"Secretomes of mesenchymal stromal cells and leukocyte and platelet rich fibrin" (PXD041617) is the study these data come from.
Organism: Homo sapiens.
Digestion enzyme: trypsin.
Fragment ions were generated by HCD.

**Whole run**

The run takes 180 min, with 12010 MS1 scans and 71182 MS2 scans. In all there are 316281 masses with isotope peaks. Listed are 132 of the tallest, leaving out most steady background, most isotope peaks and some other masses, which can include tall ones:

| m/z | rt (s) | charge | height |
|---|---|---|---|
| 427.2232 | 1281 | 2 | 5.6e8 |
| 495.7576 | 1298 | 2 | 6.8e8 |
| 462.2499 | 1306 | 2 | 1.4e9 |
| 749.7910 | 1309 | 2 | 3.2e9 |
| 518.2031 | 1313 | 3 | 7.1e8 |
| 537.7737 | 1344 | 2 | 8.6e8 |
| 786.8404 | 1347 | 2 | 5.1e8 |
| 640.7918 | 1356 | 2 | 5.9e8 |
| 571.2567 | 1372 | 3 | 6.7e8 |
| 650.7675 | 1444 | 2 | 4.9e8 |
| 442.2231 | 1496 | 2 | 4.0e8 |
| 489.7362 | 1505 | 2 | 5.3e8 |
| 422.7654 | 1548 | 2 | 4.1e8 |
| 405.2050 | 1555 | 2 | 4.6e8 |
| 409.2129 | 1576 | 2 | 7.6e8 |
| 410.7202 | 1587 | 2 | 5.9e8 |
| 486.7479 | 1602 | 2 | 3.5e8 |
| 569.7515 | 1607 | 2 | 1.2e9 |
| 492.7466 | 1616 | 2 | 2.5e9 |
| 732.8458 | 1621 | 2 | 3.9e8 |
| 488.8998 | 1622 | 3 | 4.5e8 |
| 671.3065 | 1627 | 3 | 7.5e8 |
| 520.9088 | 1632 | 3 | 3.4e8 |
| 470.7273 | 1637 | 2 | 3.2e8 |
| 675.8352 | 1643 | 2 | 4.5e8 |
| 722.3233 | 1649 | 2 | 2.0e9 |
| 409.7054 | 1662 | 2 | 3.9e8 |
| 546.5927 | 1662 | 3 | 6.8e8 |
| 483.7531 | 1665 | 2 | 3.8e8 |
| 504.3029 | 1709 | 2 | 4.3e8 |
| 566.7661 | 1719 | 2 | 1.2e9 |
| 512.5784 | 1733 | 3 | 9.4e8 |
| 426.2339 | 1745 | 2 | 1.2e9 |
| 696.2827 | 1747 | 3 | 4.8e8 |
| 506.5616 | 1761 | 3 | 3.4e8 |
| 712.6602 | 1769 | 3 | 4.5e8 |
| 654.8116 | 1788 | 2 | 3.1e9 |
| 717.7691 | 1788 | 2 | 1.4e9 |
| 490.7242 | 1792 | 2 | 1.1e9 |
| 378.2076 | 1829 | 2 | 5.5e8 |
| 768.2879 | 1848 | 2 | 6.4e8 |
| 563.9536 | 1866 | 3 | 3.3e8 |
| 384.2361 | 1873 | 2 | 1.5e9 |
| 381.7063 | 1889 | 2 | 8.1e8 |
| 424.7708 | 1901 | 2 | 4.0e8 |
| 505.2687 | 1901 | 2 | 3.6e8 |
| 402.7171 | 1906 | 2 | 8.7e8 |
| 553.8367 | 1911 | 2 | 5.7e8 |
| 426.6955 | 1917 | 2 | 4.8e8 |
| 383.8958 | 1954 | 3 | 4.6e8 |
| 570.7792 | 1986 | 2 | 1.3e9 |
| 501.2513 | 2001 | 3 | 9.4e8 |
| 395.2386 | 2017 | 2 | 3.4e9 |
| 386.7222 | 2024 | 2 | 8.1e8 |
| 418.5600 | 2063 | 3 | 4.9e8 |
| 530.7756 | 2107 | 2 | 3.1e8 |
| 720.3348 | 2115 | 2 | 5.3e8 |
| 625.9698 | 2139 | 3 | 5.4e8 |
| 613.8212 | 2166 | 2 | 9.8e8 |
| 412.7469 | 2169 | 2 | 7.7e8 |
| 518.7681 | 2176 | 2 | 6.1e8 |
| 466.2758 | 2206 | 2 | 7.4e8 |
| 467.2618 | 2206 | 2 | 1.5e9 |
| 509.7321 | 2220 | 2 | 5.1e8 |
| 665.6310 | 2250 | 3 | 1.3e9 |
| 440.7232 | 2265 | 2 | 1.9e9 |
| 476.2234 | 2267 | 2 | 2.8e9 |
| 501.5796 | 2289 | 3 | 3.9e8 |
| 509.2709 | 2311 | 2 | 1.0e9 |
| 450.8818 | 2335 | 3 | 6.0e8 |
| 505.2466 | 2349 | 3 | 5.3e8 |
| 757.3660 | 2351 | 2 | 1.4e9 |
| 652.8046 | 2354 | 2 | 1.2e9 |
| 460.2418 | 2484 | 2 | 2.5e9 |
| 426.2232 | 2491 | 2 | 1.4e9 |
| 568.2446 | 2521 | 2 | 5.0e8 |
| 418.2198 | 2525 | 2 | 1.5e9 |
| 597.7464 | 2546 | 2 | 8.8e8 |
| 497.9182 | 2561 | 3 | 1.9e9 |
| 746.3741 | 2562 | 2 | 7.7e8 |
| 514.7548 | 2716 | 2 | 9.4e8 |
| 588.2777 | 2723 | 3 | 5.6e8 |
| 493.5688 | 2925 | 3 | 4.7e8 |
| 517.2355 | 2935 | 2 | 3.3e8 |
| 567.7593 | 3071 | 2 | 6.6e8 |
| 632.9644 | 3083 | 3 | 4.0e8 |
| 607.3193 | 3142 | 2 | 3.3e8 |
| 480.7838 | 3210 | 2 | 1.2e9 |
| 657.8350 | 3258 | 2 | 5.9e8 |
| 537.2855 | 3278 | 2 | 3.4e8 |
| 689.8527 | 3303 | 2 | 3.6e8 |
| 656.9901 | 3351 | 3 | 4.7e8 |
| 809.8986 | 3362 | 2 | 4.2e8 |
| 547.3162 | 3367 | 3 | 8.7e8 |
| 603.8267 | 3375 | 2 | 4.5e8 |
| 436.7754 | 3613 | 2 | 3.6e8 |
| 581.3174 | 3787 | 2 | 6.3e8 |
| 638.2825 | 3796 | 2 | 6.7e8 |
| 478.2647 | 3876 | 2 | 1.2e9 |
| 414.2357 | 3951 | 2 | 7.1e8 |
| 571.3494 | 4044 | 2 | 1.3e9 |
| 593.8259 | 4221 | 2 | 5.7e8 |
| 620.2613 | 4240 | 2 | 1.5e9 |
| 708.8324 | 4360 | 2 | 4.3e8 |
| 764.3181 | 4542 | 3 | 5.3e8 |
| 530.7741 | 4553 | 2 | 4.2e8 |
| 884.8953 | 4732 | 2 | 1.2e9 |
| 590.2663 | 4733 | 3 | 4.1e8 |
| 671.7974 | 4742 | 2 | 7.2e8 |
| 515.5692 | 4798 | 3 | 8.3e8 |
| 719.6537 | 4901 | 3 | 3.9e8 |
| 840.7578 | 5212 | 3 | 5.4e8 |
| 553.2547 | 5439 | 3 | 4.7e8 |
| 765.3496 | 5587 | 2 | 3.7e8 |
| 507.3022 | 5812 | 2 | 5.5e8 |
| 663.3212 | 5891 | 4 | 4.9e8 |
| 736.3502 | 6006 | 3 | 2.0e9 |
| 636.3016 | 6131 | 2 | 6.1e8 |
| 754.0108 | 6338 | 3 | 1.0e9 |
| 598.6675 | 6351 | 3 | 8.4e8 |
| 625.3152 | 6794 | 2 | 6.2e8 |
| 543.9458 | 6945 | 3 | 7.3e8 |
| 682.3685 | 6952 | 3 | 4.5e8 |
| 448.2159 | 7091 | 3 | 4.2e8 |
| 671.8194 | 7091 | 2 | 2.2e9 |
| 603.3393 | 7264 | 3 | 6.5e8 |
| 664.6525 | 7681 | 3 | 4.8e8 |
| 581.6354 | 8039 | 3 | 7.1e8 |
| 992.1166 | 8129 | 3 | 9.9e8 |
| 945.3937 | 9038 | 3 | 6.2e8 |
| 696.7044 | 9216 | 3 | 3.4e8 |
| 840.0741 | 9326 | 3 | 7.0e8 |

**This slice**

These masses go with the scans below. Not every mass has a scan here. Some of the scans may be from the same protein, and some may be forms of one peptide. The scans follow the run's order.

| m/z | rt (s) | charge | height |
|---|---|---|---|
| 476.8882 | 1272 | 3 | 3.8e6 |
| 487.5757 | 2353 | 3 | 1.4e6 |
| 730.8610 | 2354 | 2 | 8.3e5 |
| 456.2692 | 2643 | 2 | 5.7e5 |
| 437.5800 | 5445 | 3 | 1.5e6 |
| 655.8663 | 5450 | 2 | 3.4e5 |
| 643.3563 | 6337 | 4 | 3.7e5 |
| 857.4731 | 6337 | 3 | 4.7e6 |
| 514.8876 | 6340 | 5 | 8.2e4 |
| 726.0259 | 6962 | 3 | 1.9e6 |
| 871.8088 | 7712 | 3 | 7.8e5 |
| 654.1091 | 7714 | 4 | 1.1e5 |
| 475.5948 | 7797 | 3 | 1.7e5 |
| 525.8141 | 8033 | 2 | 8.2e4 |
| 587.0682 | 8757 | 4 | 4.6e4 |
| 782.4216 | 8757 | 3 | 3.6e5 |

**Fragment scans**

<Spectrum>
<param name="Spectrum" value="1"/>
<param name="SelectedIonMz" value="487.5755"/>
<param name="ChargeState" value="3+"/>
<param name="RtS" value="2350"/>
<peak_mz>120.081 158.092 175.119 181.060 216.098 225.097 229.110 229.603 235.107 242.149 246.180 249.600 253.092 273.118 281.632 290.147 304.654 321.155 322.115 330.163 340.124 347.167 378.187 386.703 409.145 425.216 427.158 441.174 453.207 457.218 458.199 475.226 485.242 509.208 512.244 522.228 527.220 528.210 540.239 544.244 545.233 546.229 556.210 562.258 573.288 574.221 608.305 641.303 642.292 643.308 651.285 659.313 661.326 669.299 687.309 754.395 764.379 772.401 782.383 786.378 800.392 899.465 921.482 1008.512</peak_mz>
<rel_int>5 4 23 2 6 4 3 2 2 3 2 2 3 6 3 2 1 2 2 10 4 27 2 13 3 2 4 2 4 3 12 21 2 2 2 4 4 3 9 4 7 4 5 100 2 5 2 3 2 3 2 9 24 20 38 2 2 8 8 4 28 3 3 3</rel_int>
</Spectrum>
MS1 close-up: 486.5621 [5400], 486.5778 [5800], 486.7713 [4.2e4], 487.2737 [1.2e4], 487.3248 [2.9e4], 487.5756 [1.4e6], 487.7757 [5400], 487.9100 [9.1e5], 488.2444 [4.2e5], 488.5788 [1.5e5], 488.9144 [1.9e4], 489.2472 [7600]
Candidates: {"LSDHSFLVSQGDR": 0.99}
Protein: von Willebrand factor (VWF, P04275)
Peaks accounted for:
562.258: y5
687.309: b6
800.392: b7
347.167: y3
661.326: y6
175.119: y1
475.226: y4
669.299: b6-H2O
458.199: y4-NH3
540.239: b5
659.313: a6
772.401: a7
782.383: b7-H2O
545.233: y5-NH3
273.118: y2-NH3
216.098: int(SQ)
120.081: immonium F
158.092: y1-NH3
225.097: int(HS)
522.228: b5-H2O
427.158: int(SDHS)
544.244: y5-H2O
453.207: b4
340.124: int(SDH)
253.092: int(DH)
281.632: y5²⁺
921.482: y8
899.465: b8
1008.512: y9
457.218: y4-H2O
229.110: y4-H2O²⁺
229.603: y4-NH3²⁺
425.216: a4
322.115: int(SDH-H2O)
290.147: y2
573.288: y10²⁺
512.244: a5
235.107: int(SF)

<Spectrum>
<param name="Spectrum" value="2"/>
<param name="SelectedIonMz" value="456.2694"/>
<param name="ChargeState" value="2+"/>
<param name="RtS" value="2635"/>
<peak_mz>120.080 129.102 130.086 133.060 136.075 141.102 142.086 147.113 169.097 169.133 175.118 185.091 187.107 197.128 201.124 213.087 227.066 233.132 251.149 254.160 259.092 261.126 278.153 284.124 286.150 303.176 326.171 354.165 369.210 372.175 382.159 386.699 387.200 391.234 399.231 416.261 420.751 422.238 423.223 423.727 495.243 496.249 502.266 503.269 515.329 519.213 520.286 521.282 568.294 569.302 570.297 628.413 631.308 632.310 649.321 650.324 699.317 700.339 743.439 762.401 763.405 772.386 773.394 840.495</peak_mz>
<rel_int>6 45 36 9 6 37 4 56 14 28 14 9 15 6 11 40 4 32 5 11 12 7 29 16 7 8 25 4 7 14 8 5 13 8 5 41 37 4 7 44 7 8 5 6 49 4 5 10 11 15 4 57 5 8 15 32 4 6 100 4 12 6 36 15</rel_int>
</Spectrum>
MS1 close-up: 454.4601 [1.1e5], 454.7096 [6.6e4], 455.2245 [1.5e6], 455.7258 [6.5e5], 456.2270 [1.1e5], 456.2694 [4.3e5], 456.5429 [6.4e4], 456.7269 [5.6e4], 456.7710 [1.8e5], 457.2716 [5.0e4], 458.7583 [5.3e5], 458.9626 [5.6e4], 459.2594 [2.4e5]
Candidates: {"APDLVLQR": 0.99}
Protein: von Willebrand factor (VWF, P04275)
Peaks accounted for:
743.439: y6
628.413: y5
515.329: y4
416.261: y3
141.102: a2
420.751: y7²⁺
326.171: int(PDL)
284.124: b3
840.495: y7
175.118: y1
169.097: b2
303.176: y2
286.150: y2-NH3
399.231: y3-NH3

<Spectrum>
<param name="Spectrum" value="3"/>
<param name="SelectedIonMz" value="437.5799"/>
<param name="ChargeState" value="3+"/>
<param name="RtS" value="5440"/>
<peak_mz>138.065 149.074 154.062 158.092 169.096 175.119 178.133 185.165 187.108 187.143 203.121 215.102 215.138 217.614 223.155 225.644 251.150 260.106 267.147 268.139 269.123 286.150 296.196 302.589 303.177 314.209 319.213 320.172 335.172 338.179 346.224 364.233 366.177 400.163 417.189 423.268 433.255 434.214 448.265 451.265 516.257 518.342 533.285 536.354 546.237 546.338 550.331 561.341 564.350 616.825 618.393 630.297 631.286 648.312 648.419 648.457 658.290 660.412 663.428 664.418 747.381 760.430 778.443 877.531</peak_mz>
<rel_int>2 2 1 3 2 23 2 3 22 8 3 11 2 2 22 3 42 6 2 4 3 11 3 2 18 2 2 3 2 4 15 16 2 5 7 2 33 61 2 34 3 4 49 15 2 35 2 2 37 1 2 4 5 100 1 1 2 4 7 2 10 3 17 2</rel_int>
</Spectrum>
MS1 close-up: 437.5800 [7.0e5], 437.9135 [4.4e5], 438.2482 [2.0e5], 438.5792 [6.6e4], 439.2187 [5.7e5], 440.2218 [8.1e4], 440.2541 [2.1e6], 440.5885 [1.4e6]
Candidates: {"HLLSLVDVMQR": 0.99}
Protein: von Willebrand factor (VWF, P04275)
Peaks accounted for:
648.312: y5
434.214: y3
533.285: y4
251.150: b2
564.350: b5
546.338: b5-H2O
451.265: b4
433.255: b4-H2O
175.119: y1
187.108: int(VD-CO)
223.155: a2
303.177: y2
778.443: b7
364.233: b3
346.224: b3-H2O
536.354: a5
286.150: y2-NH3
215.102: int(VD)
747.381: y6
417.189: y3-NH3
260.106: int(MQ)
631.286: y5-NH3
630.297: y5-H2O
296.196: int(LLS-H2O)
158.092: y1-NH3
760.430: b7-H2O
516.257: y4-NH3
314.209: int(LLS)
267.147: y4²⁺
423.268: a4
217.614: y3²⁺

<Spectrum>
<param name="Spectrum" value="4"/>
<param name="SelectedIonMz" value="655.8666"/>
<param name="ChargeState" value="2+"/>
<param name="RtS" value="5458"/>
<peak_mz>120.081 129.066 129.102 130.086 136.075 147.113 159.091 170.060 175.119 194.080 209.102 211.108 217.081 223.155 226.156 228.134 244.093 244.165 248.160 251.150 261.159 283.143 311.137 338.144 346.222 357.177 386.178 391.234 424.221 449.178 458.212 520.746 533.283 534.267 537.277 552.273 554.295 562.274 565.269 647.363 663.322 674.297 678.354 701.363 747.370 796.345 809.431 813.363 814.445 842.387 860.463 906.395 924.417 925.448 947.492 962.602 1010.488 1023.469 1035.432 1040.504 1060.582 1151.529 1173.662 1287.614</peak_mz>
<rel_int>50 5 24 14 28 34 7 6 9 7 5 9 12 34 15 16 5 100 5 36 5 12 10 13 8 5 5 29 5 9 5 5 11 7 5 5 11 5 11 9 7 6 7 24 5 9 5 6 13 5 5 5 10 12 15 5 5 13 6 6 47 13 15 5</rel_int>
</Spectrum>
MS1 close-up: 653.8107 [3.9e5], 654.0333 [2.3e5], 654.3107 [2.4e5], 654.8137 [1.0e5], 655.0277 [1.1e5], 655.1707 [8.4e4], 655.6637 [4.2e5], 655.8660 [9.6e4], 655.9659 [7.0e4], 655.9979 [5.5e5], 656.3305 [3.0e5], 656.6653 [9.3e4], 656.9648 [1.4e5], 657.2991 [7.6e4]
The same neutral mass as scan 3, at another charge and at about the same time. Shared peaks include that scan's b2, y1, y4 and y6.
Candidates: {"HLLSLVDVMQR": 0.99}
Protein: von Willebrand factor (VWF, P04275)
Peaks accounted for:
1060.582: y9
251.150: b2
223.155: a2
1173.662: y10
947.492: y8
533.283: y4
175.119: y1
346.222: b3-H2O
747.370: y6
860.463: y7

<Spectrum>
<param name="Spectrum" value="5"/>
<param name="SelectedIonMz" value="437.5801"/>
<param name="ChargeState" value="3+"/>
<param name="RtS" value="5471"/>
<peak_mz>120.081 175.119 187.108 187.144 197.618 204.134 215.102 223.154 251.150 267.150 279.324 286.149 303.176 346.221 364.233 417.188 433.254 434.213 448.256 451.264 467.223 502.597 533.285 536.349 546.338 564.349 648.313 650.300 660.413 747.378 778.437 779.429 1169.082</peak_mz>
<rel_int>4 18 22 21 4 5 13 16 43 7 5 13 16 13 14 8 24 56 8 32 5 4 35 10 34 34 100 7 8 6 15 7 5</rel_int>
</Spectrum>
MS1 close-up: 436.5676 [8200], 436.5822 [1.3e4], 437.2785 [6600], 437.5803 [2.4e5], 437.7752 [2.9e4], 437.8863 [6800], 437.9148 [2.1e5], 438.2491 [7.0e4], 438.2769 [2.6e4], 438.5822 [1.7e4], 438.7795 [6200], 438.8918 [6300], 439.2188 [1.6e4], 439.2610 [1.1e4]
The same neutral mass as scan 4, in a different charge state and at about the same time. Shared peaks include scan 4's b2, y1, y4 and y6.
Candidates: {"HLLSLVDVMQR": 0.99}
Protein: von Willebrand factor (VWF, P04275)
Peaks accounted for:
648.313: y5
434.213: y3
251.150: b2
533.285: y4
546.338: b5-H2O
564.349: b5
451.264: b4
433.254: b4-H2O
187.108: int(VD-CO)
175.119: y1
303.176: y2
223.154: a2
778.437: b7
364.233: b3
346.221: b3-H2O
286.149: y2-NH3
215.102: int(VD)
417.188: y3-NH3
267.150: y4²⁺
747.378: y6

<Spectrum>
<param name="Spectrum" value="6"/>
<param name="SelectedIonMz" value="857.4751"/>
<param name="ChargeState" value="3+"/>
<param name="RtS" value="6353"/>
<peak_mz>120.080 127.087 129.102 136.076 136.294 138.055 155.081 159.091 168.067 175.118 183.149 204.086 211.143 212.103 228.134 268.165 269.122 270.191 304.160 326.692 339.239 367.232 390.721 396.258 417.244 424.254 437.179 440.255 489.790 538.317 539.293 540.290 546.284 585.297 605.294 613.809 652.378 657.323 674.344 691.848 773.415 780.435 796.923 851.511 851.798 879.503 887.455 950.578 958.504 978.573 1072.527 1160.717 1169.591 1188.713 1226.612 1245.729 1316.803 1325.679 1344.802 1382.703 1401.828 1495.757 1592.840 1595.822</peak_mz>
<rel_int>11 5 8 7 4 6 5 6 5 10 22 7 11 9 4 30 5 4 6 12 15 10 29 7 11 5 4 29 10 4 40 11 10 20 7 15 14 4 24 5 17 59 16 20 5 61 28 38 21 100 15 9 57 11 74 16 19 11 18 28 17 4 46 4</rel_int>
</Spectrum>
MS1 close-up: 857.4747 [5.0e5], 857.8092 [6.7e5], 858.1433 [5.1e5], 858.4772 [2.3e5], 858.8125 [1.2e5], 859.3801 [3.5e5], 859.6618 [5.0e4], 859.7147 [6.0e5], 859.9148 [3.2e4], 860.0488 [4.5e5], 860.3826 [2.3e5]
Candidates: {"RLPGDIQVVPIGVGPNANVQELER": 0.99}
Protein: von Willebrand factor (VWF, P04275)
Peaks accounted for:
978.573: b9
1226.612: y11
879.503: b8
780.435: b7
1169.591: y10
1592.840: y15
539.293: b5
950.578: a9
268.165: int(LPG)
440.255: b8²⁺
390.721: b7²⁺
1382.703: y13
887.455: y7
674.344: y5
183.149: int(LP-CO)
958.504: y8
585.297: y10²⁺
851.511: a8
1316.803: a13
1344.802: b13
1401.828: b14
773.415: y6
796.923: y15²⁺
1245.729: b12
613.809: y11²⁺
1072.527: y9
652.378: b6
326.692: b6²⁺
211.143: int(LP)
1188.713: b11
417.244: y3
1325.679: y12
489.790: b9²⁺
175.118: y1
367.232: int(VPIG)
546.284: y4
212.103: int(PN)
1160.717: a11
605.294: y11-NH3²⁺
304.160: y2
155.081: int(PG)
127.087: b2-NH3²⁺
424.254: int(QVVP)
691.848: y13²⁺
851.798: p-NH3³⁺
269.122: int(GPN)
538.317: b10²⁺
228.134: int(QV)
657.323: y5-NH3
270.191: b2

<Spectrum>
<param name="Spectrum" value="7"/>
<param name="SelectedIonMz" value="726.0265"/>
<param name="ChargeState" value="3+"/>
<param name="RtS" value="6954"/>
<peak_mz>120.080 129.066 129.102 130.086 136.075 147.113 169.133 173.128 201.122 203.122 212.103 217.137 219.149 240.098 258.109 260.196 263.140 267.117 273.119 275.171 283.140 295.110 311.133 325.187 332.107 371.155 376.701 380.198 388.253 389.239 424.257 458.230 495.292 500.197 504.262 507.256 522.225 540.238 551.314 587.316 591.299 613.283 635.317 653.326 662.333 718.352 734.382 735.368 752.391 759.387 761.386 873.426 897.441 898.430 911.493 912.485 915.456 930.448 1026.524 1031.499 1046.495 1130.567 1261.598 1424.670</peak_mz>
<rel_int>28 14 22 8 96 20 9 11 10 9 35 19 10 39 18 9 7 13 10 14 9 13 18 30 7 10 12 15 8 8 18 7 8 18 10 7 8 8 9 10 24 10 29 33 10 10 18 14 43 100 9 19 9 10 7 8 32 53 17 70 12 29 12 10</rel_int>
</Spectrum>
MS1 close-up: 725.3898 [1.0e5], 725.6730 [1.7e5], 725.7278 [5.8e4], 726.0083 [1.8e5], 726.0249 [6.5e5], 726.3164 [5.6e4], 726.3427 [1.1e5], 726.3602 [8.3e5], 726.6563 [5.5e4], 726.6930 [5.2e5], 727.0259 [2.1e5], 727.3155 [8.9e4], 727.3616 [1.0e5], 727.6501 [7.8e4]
Candidates: {"EQAPNLVYMVTGNPASDEIK": 0.99}
Protein: von Willebrand factor (VWF, P04275)
Peaks accounted for:
759.387: y7
136.075: immonium Y
1031.499: y10
930.448: y9
752.391: b7
240.098: b2-H2O
212.103: int(PN)
653.326: b6
915.456: b8
325.187: int(PNL)
635.317: b6-H2O
1130.567: y11
591.299: y5
129.102: y1-H2O
147.113: y1
873.426: y8
258.109: b2
424.257: int(PNLV)
734.382: b7-H2O
500.197: int(PASDE)
311.133: b3-H2O
380.198: y7²⁺
735.368: b7-NH3
295.110: int(YM)
267.117: int(YM-CO)
1046.495: b9
1261.598: y12
173.128: int(VT-CO)
613.283: int(PASDEI)
371.155: int(PASD)
504.262: y4
587.316: int(PNLVY)
662.333: y6
201.122: int(VT)
1424.670: y13
273.119: int(TGN)
898.430: b8-NH3
897.441: b8-H2O
260.196: y2
283.140: int(APN)
522.225: b5-H2O
130.086: y1-NH3
540.238: b5
389.239: y3
263.140: int(VY)
332.107: int(SDE)
Further peaks fit a co-eluting peptide: IM(ox)NGEADAMSLDGGFVYIAGK, 3+, precursor 725.68. Ions: y3 275.171, y4 388.253, y5 551.314, y9 911.493, y10 1026.524

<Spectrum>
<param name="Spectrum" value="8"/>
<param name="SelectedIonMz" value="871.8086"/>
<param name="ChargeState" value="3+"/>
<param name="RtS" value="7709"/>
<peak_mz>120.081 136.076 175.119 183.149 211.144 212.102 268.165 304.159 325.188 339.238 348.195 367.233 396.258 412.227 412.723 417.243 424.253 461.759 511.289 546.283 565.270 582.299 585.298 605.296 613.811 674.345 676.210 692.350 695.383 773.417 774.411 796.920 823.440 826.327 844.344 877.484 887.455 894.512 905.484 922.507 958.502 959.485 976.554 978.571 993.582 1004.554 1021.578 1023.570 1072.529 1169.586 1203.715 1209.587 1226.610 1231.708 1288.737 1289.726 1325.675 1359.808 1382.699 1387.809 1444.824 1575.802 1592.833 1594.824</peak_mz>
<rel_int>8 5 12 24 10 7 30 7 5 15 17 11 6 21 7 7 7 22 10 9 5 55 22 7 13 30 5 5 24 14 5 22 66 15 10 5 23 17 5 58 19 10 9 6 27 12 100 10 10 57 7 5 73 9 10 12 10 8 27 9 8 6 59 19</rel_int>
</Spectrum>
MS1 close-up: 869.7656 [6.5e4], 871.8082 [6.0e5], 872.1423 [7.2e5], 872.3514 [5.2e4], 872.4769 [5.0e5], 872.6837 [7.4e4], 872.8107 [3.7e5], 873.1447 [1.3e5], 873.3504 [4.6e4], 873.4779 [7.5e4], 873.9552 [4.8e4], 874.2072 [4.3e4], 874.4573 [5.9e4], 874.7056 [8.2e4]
Relative to scan 6, this peptide measures about 43.00 Da heavier. Shared peaks include scan 6's y10, y10²⁺, y11, y11²⁺, y12, y13, y15 and y15²⁺. Moved by the same mass, divided by the ion's charge: scan 6's b5 to 582.299, b6 to 695.383, b6²⁺ to 348.195, b7 to 823.440, b7²⁺ to 412.227.
Candidates: {"(carb)-RLPGDIQVVPIGVGPNANVQELER": 0.85, "something unlisted": 0.15}
Protein: von Willebrand factor (VWF, P04275)
Peaks accounted for:
1021.578: b9
1226.610: y11
823.440: b7
1592.833: y15
922.507: b8
1169.586: y10
582.299: b5
674.345: y5
268.165: int(LPG)
1382.699: y13
993.582: a9
695.383: b6
183.149: int(LP-CO)
887.455: y7
585.298: y10²⁺
461.759: b8²⁺
796.920: y15²⁺
412.227: b7²⁺
958.502: y8
894.512: a8
348.195: b6²⁺
773.417: y6
613.811: y11²⁺
1004.554: b9-NH3
175.119: y1
367.233: int(VPIG)
1072.529: y9
511.289: b9²⁺
1325.675: y12
1288.737: b12
211.144: int(LP)
546.283: y4
1387.809: b13
1231.708: b11
1359.808: a13
1444.824: b14
212.102: int(PN)
304.159: y2
1203.715: a11
605.296: y11-NH3²⁺
417.243: y3
424.253: int(QVVP)
1575.802: y15-NH3
1209.587: y11-NH3
565.270: b5-NH3
905.484: b8-NH3

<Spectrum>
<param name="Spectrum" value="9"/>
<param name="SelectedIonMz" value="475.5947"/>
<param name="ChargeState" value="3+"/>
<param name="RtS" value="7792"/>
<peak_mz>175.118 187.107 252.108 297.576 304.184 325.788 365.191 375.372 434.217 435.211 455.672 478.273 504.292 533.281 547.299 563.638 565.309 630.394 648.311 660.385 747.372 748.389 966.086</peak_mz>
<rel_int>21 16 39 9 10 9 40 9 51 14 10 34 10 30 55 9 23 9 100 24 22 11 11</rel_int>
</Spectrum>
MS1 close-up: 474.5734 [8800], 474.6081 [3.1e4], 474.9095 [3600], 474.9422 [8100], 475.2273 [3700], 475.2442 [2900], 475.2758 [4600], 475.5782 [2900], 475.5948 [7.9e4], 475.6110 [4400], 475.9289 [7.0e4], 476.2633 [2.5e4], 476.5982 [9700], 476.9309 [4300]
Against scan 4, this peptide measures about 114.04 Da heavier. Recurring here: scan 4's y1, y4 and y6. Shifted by that mass: scan 4's b2 to 365.191 (b3 here).
Candidates: {"(carb)-AHLLSLVDVMQR": 0.90}
Protein: von Willebrand factor (VWF, P04275)
Peaks accounted for:
648.311: y5
547.299: b5-H2O
434.217: y3
365.191: b3
252.108: b2
478.273: b4
533.281: y4
660.385: b6-H2O
565.309: b5
747.372: y6
175.118: y1

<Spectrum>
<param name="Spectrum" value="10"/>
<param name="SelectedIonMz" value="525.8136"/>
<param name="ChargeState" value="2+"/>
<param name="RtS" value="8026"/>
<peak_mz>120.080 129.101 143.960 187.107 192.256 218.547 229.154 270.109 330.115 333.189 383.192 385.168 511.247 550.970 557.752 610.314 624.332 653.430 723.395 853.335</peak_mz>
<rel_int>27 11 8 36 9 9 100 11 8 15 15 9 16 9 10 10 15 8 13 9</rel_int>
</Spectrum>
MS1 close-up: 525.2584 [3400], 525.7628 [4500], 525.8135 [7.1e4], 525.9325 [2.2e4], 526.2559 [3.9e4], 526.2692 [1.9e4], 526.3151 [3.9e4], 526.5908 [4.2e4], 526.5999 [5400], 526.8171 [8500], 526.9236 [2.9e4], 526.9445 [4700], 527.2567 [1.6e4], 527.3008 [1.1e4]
Candidates: {"LPGDIQVVPI": 0.90}
Protein: von Willebrand factor (VWF, P04275)
Peaks accounted for:
229.154: y2
624.332: b6
383.192: b4
723.395: b7
270.109: int(PGD)

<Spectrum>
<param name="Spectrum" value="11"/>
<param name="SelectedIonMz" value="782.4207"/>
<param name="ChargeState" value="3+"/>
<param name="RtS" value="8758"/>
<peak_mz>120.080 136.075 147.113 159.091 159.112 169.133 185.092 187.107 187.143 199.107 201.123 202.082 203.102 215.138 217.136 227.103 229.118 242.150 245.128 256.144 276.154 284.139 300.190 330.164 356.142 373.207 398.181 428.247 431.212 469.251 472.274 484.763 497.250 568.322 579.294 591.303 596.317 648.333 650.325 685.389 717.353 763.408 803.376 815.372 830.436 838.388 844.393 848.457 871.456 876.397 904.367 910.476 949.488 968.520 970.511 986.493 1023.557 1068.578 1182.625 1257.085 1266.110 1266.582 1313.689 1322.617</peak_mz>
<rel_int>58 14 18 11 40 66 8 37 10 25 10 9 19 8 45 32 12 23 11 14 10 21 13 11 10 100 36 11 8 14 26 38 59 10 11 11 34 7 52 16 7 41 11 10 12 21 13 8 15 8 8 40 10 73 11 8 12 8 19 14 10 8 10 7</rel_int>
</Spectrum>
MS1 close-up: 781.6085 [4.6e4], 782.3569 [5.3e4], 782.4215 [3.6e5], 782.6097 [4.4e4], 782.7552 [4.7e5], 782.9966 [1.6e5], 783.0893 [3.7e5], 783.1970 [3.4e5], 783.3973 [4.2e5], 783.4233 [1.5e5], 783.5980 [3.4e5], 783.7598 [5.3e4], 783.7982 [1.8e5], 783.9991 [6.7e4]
Candidates: {"SVLQYGSITTIDVPWNVVPEK": 0.99}
Protein: von Willebrand factor (VWF, P04275)
Peaks accounted for:
373.207: y3
968.520: y8
497.250: int(VPWN)
159.112: a2
484.763: y8²⁺
187.107: b2
398.181: int(PWN)
596.317: int(PWNVV)
472.274: y4
1182.625: y10
147.113: y1
685.389: y6
871.456: y7
136.075: immonium Y
300.190: b3
830.436: b8-H2O
591.303: b5
428.247: b4
330.164: int(TID)
159.091: immonium W
276.154: y2
949.488: b9
848.457: b8
431.212: int(TTID)
717.353: b7-H2O
648.333: b6

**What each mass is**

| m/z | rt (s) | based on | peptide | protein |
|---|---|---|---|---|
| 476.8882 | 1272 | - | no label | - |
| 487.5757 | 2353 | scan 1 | LSDHSFLVSQGDR | VWF |
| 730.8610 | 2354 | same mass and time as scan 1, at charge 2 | LSDHSFLVSQGDR | VWF |
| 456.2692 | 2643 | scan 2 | APDLVLQR | VWF |
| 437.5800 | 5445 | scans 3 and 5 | HLLSLVDVMQR | VWF |
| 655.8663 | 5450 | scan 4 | HLLSLVDVMQR | VWF |
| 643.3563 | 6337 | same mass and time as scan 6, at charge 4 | RLPGDIQVVPIGVGPNANVQELER | VWF |
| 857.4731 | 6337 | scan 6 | RLPGDIQVVPIGVGPNANVQELER | VWF |
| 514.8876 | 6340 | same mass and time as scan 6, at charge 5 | RLPGDIQVVPIGVGPNANVQELER | VWF |
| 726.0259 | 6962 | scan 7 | EQAPNLVYMVTGNPASDEIK | VWF |
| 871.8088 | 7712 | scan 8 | (carb)-RLPGDIQVVPIGVGPNANVQELER | VWF |
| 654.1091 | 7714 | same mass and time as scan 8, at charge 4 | (carb)-RLPGDIQVVPIGVGPNANVQELER | VWF |
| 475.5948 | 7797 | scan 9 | (carb)-AHLLSLVDVMQR | VWF |
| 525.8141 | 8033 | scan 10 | LPGDIQVVPI | VWF |
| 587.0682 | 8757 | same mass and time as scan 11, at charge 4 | SVLQYGSITTIDVPWNVVPEK | VWF |
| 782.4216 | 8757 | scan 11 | SVLQYGSITTIDVPWNVVPEK | VWF |

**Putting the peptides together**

- Scans 1, 2, 3, 4, 5, 6, 7, 8, 9, 10 and 11: 8 peptides of von Willebrand factor (VWF, P04275). These scans cover residues 1585-1641, 1661-1668 and 1731-1763 of its 2813 residues.